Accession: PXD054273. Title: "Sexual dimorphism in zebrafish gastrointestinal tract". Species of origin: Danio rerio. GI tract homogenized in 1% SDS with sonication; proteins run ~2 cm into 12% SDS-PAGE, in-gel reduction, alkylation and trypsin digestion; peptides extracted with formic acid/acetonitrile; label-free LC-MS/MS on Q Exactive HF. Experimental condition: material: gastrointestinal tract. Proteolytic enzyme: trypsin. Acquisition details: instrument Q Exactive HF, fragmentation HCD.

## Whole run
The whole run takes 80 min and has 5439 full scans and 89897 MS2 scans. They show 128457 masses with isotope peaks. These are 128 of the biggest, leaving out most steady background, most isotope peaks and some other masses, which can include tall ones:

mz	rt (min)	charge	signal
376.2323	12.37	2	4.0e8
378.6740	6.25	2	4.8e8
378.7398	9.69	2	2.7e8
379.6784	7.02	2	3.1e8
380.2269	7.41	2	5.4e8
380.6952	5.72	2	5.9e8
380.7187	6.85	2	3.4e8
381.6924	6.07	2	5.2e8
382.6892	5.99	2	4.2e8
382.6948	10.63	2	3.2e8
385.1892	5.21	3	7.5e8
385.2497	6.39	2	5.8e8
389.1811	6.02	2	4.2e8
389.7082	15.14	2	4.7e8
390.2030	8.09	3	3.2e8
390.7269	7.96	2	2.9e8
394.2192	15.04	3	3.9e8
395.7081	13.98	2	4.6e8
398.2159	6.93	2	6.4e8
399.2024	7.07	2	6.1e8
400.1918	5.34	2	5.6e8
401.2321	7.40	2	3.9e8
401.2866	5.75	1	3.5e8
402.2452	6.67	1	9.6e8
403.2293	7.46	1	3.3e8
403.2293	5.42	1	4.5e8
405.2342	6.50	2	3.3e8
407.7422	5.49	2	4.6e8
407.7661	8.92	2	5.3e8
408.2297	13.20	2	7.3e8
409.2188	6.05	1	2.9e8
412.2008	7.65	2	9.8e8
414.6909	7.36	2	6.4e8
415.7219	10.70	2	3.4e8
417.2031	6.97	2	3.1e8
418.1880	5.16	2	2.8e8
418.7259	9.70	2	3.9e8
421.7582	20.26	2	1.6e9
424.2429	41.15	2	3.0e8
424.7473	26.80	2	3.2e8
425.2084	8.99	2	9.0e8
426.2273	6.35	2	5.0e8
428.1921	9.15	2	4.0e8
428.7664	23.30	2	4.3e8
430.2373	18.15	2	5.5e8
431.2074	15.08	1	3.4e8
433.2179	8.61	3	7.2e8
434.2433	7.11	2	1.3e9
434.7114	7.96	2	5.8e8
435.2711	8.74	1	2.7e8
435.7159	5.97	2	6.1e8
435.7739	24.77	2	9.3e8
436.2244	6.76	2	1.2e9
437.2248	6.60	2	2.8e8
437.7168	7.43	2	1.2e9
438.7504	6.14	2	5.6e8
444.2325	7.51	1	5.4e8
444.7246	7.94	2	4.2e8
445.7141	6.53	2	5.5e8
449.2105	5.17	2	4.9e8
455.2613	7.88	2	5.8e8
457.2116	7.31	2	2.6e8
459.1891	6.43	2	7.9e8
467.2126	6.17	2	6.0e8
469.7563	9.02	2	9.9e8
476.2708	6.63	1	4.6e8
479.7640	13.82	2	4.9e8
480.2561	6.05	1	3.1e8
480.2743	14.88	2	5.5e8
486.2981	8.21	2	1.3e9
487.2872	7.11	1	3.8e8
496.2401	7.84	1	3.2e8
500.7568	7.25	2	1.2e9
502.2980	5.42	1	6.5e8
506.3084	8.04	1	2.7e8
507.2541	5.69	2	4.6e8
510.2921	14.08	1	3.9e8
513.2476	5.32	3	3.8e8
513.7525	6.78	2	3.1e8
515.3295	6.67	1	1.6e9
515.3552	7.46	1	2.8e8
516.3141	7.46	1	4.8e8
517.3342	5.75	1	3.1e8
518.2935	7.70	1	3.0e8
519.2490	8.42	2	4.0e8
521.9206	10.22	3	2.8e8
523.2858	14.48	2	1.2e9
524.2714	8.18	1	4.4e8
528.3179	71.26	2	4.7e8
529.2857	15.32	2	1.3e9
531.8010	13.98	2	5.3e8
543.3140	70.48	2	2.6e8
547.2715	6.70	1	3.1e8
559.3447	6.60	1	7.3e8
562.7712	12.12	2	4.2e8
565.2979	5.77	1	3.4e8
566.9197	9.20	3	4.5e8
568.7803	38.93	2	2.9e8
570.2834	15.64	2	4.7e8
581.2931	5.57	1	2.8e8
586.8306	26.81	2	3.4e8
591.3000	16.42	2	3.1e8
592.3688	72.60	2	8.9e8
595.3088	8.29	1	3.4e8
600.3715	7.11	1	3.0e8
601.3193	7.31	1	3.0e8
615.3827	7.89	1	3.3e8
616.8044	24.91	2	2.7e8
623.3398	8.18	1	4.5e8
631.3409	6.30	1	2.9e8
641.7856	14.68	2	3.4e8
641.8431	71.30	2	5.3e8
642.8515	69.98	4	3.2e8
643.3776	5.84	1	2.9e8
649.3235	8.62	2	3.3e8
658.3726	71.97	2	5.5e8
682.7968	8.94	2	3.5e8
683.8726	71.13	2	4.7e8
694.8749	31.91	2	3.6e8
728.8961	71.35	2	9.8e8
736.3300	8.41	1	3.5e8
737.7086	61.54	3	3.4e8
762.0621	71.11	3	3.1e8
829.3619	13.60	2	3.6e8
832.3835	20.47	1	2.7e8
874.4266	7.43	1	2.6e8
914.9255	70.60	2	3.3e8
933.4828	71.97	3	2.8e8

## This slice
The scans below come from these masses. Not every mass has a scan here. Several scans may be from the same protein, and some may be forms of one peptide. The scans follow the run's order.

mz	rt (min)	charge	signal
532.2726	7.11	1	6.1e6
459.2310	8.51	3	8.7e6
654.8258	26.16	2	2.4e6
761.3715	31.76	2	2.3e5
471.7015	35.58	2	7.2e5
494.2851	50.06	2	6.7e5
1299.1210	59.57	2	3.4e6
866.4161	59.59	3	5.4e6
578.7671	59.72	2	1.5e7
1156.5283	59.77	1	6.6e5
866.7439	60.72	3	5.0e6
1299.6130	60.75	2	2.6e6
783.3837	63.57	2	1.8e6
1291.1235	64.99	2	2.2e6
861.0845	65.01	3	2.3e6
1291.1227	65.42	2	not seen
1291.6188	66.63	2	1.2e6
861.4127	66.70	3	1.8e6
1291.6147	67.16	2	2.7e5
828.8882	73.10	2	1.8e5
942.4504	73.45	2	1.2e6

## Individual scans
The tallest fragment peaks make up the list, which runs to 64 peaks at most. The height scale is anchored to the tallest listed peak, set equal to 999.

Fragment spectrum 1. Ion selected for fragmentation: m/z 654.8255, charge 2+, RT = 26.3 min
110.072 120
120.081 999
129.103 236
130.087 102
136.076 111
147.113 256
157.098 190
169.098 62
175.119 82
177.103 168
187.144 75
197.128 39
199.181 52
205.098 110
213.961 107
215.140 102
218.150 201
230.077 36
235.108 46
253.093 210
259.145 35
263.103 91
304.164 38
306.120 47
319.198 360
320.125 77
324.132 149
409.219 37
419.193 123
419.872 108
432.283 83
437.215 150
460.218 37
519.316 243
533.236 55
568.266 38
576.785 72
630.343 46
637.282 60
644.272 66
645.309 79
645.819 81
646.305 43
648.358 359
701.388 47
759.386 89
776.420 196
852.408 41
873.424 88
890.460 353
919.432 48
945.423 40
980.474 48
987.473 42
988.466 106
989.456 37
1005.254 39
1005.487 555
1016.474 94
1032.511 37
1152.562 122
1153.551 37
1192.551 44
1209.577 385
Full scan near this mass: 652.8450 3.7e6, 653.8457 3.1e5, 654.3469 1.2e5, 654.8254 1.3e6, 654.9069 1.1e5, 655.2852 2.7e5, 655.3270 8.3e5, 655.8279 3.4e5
ID: VGFDNQESITAK (near certain)
Protein: chitinase (chia.1, Q7ZVF1)
Peaks accounted for: 120.081 immonium F; 1005.487 y9; 1209.577 y11; 319.198 y3; 648.358 y6; 890.460 y8; 147.113 y1; 519.316 y5; 129.103 a2; 218.150 y2; 776.420 y7; 157.098 b2; 177.103 int GF-CO; 437.215 y8-NH3^2; 419.193 b4; 1152.562 y10; 205.098 int GF; 988.466 y9-NH3; 215.140 int IT; 130.087 y1-NH3; 263.103 int FD; 759.386 y7-NH3; 432.283 y4; 645.819 precursor-H2O^2; 320.125 int GFD; 187.144 int IT-CO; 576.785 y10^2; 644.272 b6-NH3; 533.236 b5; 630.343 y6-H2O; 235.108 int FD-CO; 1192.551 y11-NH3; 987.473 y9-H2O; 197.128 int IT-H2O; 304.164 b3; 568.266 y10-NH3^2; 230.077 int DN

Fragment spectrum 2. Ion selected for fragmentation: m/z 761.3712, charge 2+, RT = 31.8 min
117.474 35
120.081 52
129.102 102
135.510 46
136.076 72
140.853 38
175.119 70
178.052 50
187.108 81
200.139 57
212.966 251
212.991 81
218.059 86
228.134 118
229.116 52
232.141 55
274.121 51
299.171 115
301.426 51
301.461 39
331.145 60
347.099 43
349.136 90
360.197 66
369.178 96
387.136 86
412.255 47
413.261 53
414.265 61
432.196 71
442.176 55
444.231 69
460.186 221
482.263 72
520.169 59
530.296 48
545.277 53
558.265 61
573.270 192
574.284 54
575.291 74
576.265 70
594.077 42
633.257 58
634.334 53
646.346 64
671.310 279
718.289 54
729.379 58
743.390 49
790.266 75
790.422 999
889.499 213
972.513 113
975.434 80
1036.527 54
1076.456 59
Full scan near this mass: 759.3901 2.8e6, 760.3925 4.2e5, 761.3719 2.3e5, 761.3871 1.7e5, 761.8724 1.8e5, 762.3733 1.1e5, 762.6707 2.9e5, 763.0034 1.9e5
ID: IDEQM[Oxidation]VPYAVQGR (near certain)
Protein: chitinase (chia.1, Q7ZVF1)
Peaks accounted for: 790.422 y7; 889.499 y8; 299.171 int AVQ; 136.076 immonium Y; 175.119 y1; 360.197 y3; 520.169 int DEQM[Oxidation]; 729.379 precursor-CH4SO^2; 633.257 b5; 232.141 y2; 574.284 y10-NH3^2; 1036.527 y9; 229.116 b2

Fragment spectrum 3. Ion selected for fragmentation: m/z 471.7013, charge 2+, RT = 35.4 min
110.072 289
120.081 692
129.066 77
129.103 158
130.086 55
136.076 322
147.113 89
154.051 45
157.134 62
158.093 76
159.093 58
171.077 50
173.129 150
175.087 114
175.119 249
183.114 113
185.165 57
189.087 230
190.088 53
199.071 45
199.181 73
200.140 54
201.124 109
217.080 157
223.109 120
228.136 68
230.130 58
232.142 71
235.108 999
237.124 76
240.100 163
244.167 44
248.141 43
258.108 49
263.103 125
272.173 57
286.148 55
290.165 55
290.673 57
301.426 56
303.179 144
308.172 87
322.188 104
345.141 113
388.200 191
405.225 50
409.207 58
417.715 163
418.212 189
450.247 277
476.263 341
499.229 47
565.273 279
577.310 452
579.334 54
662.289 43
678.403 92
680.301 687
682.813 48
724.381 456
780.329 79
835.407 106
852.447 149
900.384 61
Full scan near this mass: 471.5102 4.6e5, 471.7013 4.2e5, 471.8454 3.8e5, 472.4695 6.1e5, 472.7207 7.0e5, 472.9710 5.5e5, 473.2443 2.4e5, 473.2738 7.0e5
ID: DFDDFAGR (near certain)
Protein: chitinase (chia.1, Q7ZVF1)
Peaks accounted for: 235.108 a2; 120.081 immonium F; 680.301 y6; 565.273 y5; 450.247 y4; 175.119 y1; 303.179 y3; 263.103 b2; 158.093 y1-NH3; 232.142 y2; 286.148 y3-NH3; 662.289 y6-H2O

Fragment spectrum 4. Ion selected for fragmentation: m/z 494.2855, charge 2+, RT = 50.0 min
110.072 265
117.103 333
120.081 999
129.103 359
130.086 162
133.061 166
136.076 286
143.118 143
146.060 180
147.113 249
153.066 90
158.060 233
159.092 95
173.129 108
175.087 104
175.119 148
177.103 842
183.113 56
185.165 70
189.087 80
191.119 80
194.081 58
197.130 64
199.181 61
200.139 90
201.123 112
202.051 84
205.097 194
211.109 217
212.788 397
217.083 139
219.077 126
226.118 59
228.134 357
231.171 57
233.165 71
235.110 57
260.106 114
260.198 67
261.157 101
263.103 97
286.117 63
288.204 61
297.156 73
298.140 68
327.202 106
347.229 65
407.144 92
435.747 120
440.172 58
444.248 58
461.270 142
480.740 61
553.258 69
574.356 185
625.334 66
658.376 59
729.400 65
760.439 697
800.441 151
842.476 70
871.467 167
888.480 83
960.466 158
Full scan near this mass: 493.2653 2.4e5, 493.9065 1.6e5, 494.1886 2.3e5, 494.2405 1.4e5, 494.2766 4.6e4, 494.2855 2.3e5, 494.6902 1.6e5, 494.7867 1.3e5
ID: VQWLNSLK (near certain)
Protein: chitinase (chia.1, Q7ZVF1)
Peaks accounted for: 760.439 y6; 129.103 y1-H2O; 228.134 b2; 147.113 y1; 211.109 b2-NH3; 574.356 y5; 871.467 y7-NH3; 130.086 y1-NH3; 461.270 y4; 435.747 y7-H2O^2; 159.092 immonium W; 200.139 a2; 888.480 y7; 260.198 y2; 347.229 y3; 444.248 y4-NH3

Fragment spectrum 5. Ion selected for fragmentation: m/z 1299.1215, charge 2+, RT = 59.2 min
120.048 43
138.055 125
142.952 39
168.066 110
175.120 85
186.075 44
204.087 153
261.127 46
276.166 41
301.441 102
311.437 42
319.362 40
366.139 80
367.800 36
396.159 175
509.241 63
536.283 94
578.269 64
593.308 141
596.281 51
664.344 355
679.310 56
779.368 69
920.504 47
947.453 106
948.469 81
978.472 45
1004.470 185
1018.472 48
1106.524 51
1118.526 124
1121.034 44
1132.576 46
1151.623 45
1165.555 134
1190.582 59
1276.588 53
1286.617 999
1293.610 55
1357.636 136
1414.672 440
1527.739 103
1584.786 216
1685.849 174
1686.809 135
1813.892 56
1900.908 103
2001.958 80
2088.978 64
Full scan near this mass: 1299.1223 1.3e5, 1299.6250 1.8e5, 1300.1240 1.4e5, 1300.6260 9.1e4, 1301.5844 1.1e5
ID: TFM[Oxidation]LSTSQTGLGAPANGPADAGPYTR (near certain)
Protein: chitinase (chia.1, Q7ZVF1)
Peaks accounted for: 1286.617 y13; 1414.672 y15; 664.344 y6; 1584.786 y17; 1004.470 y10; 396.159 b3; 1685.849 y18; 593.308 y5; 1357.636 y14; 1165.555 b11-H2O; 1118.526 y11; 947.453 y9; 1527.739 y16; 1900.908 y20; 536.283 y4; 175.120 y1; 2001.958 y21; 779.368 y7; 578.269 b5-H2O; 2088.978 y22; 509.241 b4; 679.310 b6-H2O; 1813.892 y19; 1293.610 b13-H2O; 596.281 b5; 261.127 int M[Oxidation]L; 276.166 y2

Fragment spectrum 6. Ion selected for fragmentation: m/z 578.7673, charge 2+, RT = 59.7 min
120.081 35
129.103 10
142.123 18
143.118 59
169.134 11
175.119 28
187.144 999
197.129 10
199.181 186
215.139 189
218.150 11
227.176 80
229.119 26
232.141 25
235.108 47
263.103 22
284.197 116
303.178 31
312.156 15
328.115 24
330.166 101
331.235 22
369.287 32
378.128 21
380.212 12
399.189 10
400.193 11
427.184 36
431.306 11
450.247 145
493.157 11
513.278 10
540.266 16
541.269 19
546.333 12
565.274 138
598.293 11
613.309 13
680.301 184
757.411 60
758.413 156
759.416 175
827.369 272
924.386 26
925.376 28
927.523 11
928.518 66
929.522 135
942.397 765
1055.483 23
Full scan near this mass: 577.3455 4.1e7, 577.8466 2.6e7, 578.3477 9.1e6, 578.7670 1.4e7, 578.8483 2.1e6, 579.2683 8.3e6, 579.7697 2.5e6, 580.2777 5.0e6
Compared with scan 3, this peptide measures about 214.13 Da heavier. Recurring here: that scan's y1, y2, y3, y4, y5 and y6.
ID: TLDFDDFAGR (near certain)
Protein: chitinase (chia.1, Q7ZVF1)
Peaks accounted for: 187.144 a2; 942.397 y8; 827.369 y7; 215.139 b2; 680.301 y6; 450.247 y4; 565.274 y5; 330.166 b3; 235.108 int DF-CO; 120.081 immonium F; 303.178 y3; 175.119 y1; 229.119 int LD; 924.386 y8-H2O; 232.141 y2; 1055.483 y9; 263.103 int DF; 378.128 int DFD; 312.156 b3-H2O; 493.157 int DFDD; 197.129 b2-H2O

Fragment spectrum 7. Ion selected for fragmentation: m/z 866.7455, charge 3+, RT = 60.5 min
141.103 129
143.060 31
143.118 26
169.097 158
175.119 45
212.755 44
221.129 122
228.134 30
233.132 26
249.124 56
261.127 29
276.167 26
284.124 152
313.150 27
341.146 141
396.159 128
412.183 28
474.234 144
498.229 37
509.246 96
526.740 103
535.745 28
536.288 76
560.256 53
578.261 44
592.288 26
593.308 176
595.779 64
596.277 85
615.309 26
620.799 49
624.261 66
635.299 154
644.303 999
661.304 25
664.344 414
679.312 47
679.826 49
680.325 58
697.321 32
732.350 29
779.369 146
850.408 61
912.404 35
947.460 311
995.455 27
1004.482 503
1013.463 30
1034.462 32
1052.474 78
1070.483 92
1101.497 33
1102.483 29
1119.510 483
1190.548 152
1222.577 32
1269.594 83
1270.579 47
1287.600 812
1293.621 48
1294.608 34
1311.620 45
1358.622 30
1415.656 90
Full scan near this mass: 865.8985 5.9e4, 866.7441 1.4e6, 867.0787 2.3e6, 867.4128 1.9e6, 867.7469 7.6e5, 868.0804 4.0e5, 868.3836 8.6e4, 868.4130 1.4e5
Relative to scan 5, this peptide measures about 0.99 Da heavier. Recurring here: that scan's y1, y2, y4, y5, y6, y7, y9 and y10. Shifted by that mass: that scan's y11 to 1119.510, y13 to 1287.600, y14 to 1358.622, y15 to 1415.656.
ID: TFM[Oxidation]LSTSQTGLGAPAN[Deamidated]GPADAGPYTR (near certain)
Protein: chitinase (chia.1, Q7ZVF1)
Peaks accounted for: 644.303 y13^2; 1287.600 y13; 1004.482 y10; 1119.510 y11; 664.344 y6; 947.460 y9; 593.308 y5; 169.097 int AP; 635.299 y13-H2O^2; 1190.548 y12; 284.124 int PAN[Deamidated]; 779.369 y7; 474.234 y9^2; 341.146 int PAN[Deamidated]G; 141.103 int AP-CO; 396.159 b3; 221.129 a2; 509.246 b4; 1070.483 b10; 1415.656 y15; 596.277 b5; 1269.594 y13-H2O; 1052.474 b10-H2O; 536.288 y4; 595.779 y12^2; 850.408 y8; 680.325 y14^2+i; 249.124 b2; 560.256 y11^2; 679.826 y14^2; 1293.621 b13-H2O; 1270.579 y13-NH3; 679.312 b6-H2O; 175.119 y1; 1311.620 b13; 578.261 b5-H2O; 1294.608 b13-NH3; 1101.497 y11-H2O; 697.321 b6; 1222.577 b12-H2O; 1358.622 y14; 1013.463 b9; 228.134 int GLG; 1102.483 y11-NH3; 261.127 int M[Oxidation]L; 412.183 int PADAG; 995.455 b9-H2O; 233.132 int M[Oxidation]L-CO; 276.167 y2

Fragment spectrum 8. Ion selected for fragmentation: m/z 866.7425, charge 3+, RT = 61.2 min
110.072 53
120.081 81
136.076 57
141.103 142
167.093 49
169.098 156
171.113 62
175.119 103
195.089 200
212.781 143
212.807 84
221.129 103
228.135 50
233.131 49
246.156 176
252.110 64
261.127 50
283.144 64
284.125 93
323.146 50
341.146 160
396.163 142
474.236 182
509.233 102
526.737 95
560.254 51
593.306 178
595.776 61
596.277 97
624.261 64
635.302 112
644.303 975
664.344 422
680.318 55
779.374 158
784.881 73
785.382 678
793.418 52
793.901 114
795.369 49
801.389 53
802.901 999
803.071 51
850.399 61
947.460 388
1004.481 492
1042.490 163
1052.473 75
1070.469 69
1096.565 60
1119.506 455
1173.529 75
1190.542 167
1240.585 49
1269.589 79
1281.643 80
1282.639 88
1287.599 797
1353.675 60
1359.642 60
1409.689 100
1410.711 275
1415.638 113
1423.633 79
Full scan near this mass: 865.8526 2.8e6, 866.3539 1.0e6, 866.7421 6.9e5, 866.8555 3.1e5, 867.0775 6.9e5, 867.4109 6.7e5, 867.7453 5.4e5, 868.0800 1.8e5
Same precursor as scan 7. Shared peaks include that scan's y10, y11, y11^2, y12, y12^2, y13, y13^2 and y15.
ID: TFM[Oxidation]LSTSQTGLGAPAN[Deamidated]GPADAGPYTR (near certain)
Protein: chitinase (chia.1, Q7ZVF1)
Peaks accounted for: 644.303 y13^2; 1287.599 y13; 1004.481 y10; 1119.506 y11; 664.344 y6; 947.460 y9; 474.236 y9^2; 593.306 y5; 1190.542 y12; 1042.490 a10; 341.146 int PAN[Deamidated]G; 779.374 y7; 169.098 int AP; 396.163 b3; 141.103 int AP-CO; 1415.638 y15; 635.302 y13-H2O^2; 221.129 a2; 175.119 y1; 509.233 int PAN[Deamidated]GPA; 596.277 b5; 284.125 int PAN[Deamidated]; 120.081 immonium F; 1269.589 y13-H2O; 1052.473 b10-H2O; 1173.529 y12-NH3; 784.881 y17-NH3^2; 1070.469 b10; 171.113 int GL; 595.776 y12^2; 850.399 y8; 136.076 immonium Y; 560.254 y11^2; 228.135 int GLG; 261.127 int M[Oxidation]L; 1240.585 b12; 233.131 int M[Oxidation]L-CO

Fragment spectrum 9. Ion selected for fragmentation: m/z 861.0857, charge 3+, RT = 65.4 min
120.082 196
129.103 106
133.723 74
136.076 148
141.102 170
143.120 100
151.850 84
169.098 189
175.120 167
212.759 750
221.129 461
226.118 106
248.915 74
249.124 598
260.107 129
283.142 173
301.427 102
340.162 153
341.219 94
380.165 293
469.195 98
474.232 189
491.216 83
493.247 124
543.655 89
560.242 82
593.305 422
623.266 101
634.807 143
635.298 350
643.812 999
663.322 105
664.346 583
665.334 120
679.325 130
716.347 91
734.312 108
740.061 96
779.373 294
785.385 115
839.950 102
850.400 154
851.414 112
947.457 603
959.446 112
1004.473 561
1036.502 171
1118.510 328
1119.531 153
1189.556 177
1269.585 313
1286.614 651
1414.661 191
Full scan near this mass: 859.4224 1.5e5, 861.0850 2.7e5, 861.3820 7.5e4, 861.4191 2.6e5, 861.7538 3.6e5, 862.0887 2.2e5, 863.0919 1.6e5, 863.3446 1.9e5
Relative to scan 5, this peptide measures about 15.99 Da lighter. The peaks in common include scan 5's y5, y6, y7, y9, y10, y11, y13 and y15. Shifted by that mass: scan 5's b3 to 380.165, b4 to 493.247.
ID: TFMLSTSQTGLGAPANGPADAGPYTR (near certain)
Protein: chitinase (chia.1, Q7ZVF1)
Peaks accounted for: 643.812 y13^2; 1286.614 y13; 947.457 y9; 249.124 b2; 664.346 y6; 1004.473 y10; 221.129 a2; 593.305 y5; 635.298 y13-NH3^2; 1118.510 y11; 1269.585 y13-NH3; 779.373 y7; 380.165 b3; 120.082 immonium F; 1414.661 y15; 169.098 int AP; 474.232 y9^2; 1189.556 y12; 283.142 int PAN; 1036.502 y22-NH3^2; 141.102 int AP-CO; 175.120 y1; 850.400 y8; 340.162 int PANG; 136.076 immonium Y; 634.807 y13-H2O^2; 679.325 y14^2; 493.247 b4; 226.118 int GAP; 663.322 b6-H2O

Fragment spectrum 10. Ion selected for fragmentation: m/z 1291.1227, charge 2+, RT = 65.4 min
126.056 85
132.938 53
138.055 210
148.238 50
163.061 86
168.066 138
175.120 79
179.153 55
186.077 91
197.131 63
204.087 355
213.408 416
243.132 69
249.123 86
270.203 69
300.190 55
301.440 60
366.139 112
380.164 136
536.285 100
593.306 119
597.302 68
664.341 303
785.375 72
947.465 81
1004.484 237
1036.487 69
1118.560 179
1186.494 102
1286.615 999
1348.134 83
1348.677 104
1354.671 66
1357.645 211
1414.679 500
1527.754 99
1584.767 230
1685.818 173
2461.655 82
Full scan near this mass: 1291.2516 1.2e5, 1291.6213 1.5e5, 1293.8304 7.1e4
Same neutral mass as scan 9, in a different charge state and at about the same time. Recurring here: that scan's b3, y1, y5, y6, y9, y10, y13 and y15.
ID: TFMLSTSQTGLGAPANGPADAGPYTR (near certain)
Protein: chitinase (chia.1, Q7ZVF1)
Peaks accounted for: 1286.615 y13; 1414.679 y15; 664.341 y6; 1004.484 y10; 1584.767 y17; 1357.645 y14; 1685.818 y18; 380.164 b3; 593.306 y5; 536.285 y4; 1527.754 y16; 249.123 b2; 947.465 y9; 175.120 y1; 1036.487 b10-H2O

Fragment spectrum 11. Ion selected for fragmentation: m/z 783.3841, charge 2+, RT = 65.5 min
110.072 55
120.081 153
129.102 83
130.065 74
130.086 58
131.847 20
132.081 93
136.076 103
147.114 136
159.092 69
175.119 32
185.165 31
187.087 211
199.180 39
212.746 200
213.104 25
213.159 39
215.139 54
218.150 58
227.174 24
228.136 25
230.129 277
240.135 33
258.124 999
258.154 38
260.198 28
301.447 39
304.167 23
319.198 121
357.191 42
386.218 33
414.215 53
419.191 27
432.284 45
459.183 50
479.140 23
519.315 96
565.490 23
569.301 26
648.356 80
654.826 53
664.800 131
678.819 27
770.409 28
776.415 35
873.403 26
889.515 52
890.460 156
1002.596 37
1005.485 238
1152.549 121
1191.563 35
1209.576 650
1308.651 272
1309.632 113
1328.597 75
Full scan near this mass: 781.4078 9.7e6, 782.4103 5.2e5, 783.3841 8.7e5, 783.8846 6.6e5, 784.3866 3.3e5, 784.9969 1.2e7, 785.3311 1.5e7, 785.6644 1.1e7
Relative to scan 1, this peptide measures about 257.12 Da heavier. Shared peaks include that scan's y4, y5, y6, y7, y8, y9, y10 and y11. Moved by the same mass: that scan's b2 to 414.215 (b4 here).
ID: AWVGFDNQESITAK (near certain)
Protein: chitinase (chia.1, Q7ZVF1)
Peaks accounted for: 258.124 b2; 1209.576 y11; 230.129 a2; 1308.651 y12; 1005.485 y9; 890.460 y8; 120.081 immonium F; 147.114 y1; 1152.549 y10; 319.198 y3; 519.315 y5; 129.102 y1-H2O; 648.356 y6; 159.092 immonium W; 130.086 y1-NH3; 218.150 y2; 215.139 int IT; 654.826 y12^2; 414.215 b4; 459.183 int NQES; 432.284 y4; 357.191 b3; 1191.563 y11-H2O; 776.415 y7; 386.218 a4; 419.191 int VGFD; 304.167 int VGF

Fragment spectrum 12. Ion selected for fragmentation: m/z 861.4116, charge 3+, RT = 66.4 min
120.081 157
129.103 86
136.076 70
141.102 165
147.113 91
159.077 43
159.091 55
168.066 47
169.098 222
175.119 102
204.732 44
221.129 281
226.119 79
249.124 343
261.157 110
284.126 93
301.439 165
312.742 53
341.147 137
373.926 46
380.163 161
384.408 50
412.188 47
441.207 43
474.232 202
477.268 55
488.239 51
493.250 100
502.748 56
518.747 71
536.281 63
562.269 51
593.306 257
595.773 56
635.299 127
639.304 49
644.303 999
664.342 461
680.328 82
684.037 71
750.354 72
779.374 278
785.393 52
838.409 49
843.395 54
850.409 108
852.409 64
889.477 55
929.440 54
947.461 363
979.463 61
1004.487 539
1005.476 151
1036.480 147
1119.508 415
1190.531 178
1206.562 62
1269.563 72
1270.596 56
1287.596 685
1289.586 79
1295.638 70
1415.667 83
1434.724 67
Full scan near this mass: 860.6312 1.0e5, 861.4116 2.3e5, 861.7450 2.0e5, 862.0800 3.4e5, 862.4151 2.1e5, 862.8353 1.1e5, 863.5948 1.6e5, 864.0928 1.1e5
Against scan 9, the neutral mass is about 0.98 Da heavier. The peaks in common include scan 9's y1, y5, y6, y7, y8, y9, y9^2 and y10. Shifted by that mass, divided by the ion's charge: scan 9's y11 to 1119.508, y12 to 1190.531, y13 to 1287.596, y13^2 to 644.303, y15 to 1415.667.
ID: TFMLSTSQTGLGAPAN[Deamidated]GPADAGPYTR (near certain)
Protein: chitinase (chia.1, Q7ZVF1)
Peaks accounted for: 644.303 y13^2; 1287.596 y13; 1004.487 y10; 664.342 y6; 1119.508 y11; 947.461 y9; 249.124 b2; 221.129 a2; 779.374 y7; 593.306 y5; 169.098 int AP; 474.232 y9^2; 1190.531 y12; 141.102 int AP-CO; 380.163 b3; 120.081 immonium F; 1036.480 b10-H2O; 341.147 int PAN[Deamidated]G; 635.299 y13-H2O^2; 850.409 y8; 175.119 y1; 493.250 b4; 284.126 int PAN[Deamidated]; 1415.667 y15; 226.119 int GAP; 750.354 b7-H2O; 136.076 immonium Y; 1295.638 b13; 536.281 y4; 979.463 b9-H2O; 595.773 y12^2; 502.748 y10^2; 929.440 y9-H2O; 562.269 b5-H2O; 159.077 int TG

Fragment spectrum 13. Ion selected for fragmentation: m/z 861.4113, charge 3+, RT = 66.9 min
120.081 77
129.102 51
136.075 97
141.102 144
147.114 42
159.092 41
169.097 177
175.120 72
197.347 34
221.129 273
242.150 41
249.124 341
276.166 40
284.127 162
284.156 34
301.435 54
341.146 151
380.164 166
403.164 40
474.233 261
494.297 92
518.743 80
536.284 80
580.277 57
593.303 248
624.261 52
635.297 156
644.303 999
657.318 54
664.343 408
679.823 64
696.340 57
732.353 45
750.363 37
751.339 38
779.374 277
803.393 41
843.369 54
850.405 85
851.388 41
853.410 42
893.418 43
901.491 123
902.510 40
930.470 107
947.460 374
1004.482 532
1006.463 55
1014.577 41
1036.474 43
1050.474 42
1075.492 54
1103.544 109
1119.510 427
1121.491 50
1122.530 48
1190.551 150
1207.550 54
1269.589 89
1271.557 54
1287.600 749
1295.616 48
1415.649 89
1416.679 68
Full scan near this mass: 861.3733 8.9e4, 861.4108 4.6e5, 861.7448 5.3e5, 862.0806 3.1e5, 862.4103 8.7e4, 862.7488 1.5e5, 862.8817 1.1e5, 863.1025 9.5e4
Same precursor as scan 12. The peaks in common include that scan's y9, y9^2, y10, y11, y12, y13, y13^2 and y15.
ID: TFMLSTSQTGLGAPAN[Deamidated]GPADAGPYTR (near certain)
Protein: chitinase (chia.1, Q7ZVF1)
Peaks accounted for: 644.303 y13^2; 1287.600 y13; 1004.482 y10; 1119.510 y11; 664.343 y6; 947.460 y9; 249.124 b2; 779.374 y7; 221.129 a2; 474.233 y9^2; 593.303 y5; 169.097 int AP; 380.164 b3; 284.127 int PAN[Deamidated]; 635.297 y13-H2O^2; 341.146 int PAN[Deamidated]G; 1190.551 y12; 141.102 int AP-CO; 136.075 immonium Y; 1269.589 y13-H2O; 1415.649 y15; 850.405 y8; 536.284 y4; 120.081 immonium F; 175.120 y1; 679.823 y14^2; 580.277 b5; 1036.474 b10-H2O; 242.150 int LGA; 276.166 y2

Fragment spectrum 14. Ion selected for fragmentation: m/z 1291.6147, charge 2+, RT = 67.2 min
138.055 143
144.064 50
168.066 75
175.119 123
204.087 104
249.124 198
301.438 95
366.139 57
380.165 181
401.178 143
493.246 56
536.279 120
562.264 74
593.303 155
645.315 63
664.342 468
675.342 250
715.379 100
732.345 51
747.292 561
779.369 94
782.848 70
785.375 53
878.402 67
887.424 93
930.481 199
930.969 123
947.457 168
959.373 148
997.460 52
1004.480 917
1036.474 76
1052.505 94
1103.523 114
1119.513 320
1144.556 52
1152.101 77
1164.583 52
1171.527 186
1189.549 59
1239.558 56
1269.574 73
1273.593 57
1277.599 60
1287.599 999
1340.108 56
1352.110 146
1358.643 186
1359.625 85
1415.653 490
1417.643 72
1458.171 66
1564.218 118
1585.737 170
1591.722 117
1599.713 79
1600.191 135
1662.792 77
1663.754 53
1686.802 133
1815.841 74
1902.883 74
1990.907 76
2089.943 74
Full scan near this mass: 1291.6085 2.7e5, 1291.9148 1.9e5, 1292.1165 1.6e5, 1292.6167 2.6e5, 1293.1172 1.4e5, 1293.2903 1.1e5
The same neutral mass as scan 12, at another charge. Recurring here: scan 12's y5, y6, y7, y9, y10, y11, y13 and y15.
ID: TFMLSTSQTGLGAPAN[Deamidated]GPADAGPYTR (near certain)
Protein: chitinase (chia.1, Q7ZVF1)
Peaks accounted for: 1287.599 y13; 1004.480 y10; 1415.653 y15; 664.342 y6; 1119.513 y11; 249.124 b2; 1358.643 y14; 380.165 b3; 1585.737 y17; 947.457 y9; 593.303 y5; 1686.802 y18; 175.119 y1; 536.279 y4; 779.369 y7; 1036.474 b10-H2O; 2089.943 y22; 562.264 b5-H2O; 1269.574 y13-H2O; 878.402 b8-H2O; 1277.599 b13-H2O; 493.246 b4; 997.460 b9

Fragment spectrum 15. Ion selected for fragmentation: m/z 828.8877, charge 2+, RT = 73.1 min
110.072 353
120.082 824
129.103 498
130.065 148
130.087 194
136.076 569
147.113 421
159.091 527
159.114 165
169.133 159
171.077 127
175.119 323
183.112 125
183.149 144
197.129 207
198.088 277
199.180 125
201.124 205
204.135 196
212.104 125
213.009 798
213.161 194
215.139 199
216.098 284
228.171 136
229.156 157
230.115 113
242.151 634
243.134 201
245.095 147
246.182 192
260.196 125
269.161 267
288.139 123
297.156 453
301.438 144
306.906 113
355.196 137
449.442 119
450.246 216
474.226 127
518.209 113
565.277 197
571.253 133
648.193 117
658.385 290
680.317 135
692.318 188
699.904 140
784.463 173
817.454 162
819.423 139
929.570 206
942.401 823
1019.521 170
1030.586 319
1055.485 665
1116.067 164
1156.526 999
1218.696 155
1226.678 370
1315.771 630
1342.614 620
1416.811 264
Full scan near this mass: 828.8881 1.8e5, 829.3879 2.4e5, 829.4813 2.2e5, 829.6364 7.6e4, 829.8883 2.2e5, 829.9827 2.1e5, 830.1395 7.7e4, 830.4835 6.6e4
Against scan 6, this peptide measures about 500.24 Da heavier. The peaks in common include that scan's y1, y4, y5, y8 and y9.
ID: GASVWTLDFDDFAGR (near certain)
Protein: chitinase (chia.1, Q7ZVF1)
Peaks accounted for: 1156.526 y10; 120.082 immonium F; 942.401 y8; 1055.485 y9; 1342.614 y11; 159.091 immonium W; 297.156 b4-H2O; 175.119 y1; 216.098 b3; 198.088 b3-H2O; 450.246 y4; 565.277 y5

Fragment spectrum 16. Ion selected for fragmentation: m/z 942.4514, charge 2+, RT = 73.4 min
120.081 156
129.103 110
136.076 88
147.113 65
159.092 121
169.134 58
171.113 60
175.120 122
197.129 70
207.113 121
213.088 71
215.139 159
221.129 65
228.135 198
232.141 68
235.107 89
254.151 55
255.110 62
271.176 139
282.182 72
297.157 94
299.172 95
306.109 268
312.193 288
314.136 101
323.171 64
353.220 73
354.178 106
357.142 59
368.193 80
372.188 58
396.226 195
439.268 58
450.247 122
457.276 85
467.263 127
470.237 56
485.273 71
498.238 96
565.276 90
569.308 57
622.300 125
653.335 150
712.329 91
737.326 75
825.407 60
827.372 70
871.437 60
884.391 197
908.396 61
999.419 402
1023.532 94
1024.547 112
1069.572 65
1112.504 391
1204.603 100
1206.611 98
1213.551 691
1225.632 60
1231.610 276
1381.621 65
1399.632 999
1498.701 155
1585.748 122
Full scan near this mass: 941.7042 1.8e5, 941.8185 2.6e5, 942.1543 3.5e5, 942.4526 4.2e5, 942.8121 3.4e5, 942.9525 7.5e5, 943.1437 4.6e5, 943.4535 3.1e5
ID: LGGASVWTLDFDD[Carbamidomethyl]FAGR (toss-up); LGGASVWTLDFD[Carbamidomethyl]DFAGR (long shot)
Localization is not certain.
Protein: chitinase (chia.1, Q7ZVF1), if the peptide is right
Peaks accounted for (best match): 1399.632 y11; 1213.551 y10; 999.419 y8; 1112.504 y9; 228.135 b3; 884.391 y7; 215.139 int TL; 120.081 immonium F; 1498.701 y12; 271.176 a4; 467.263 b6-H2O; 622.300 y5; 450.247 y4; 175.120 y1; 159.092 immonium W; 299.172 b4; 457.276 a6; 368.193 b5-H2O; 737.326 y6; 485.273 b6; 197.129 int TL-H2O; 232.141 y2; 1381.621 y11-H2O; 171.113 b2

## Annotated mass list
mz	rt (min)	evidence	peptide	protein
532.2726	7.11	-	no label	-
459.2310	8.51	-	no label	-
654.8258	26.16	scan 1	VGFDNQESITAK	chia.1
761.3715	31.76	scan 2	IDEQM[Oxidation]VPYAVQGR	chia.1
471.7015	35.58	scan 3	DFDDFAGR	chia.1
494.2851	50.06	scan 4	VQWLNSLK	chia.1
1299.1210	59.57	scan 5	TFM[Oxidation]LSTSQTGLGAPANGPADAGPYTR	chia.1
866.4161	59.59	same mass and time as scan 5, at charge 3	TFM[Oxidation]LSTSQTGLGAPANGPADAGPYTR	chia.1
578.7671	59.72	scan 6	TLDFDDFAGR	chia.1
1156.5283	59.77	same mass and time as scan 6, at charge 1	TLDFDDFAGR	chia.1
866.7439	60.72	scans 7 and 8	TFM[Oxidation]LSTSQTGLGAPAN[Deamidated]GPADAGPYTR	chia.1
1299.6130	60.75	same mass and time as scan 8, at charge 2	TFM[Oxidation]LSTSQTGLGAPAN[Deamidated]GPADAGPYTR	chia.1
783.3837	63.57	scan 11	AWVGFDNQESITAK	chia.1
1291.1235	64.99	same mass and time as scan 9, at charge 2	TFMLSTSQTGLGAPANGPADAGPYTR	chia.1
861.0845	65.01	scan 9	TFMLSTSQTGLGAPANGPADAGPYTR	chia.1
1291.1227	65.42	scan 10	TFMLSTSQTGLGAPANGPADAGPYTR	chia.1
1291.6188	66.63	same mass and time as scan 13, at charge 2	TFMLSTSQTGLGAPAN[Deamidated]GPADAGPYTR	chia.1
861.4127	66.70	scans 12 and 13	TFMLSTSQTGLGAPAN[Deamidated]GPADAGPYTR	chia.1
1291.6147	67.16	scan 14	TFMLSTSQTGLGAPAN[Deamidated]GPADAGPYTR	chia.1
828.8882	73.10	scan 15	GASVWTLDFDDFAGR	chia.1
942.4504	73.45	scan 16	LGGASVWTLDFDD[Carbamidomethyl]FAGR (only a guess)	chia.1, if the peptide is right

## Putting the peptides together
- Scans 1, 2, 3, 4, 5, 6, 7, 8, 9, 10, 11, 12, 13, 14 and 15: 8 peptides of chitinase (chia.1, Q7ZVF1). These scans cover residues 271-296, 318-352 and 355-369 of its 455 residues. Scan 16 may belong here too.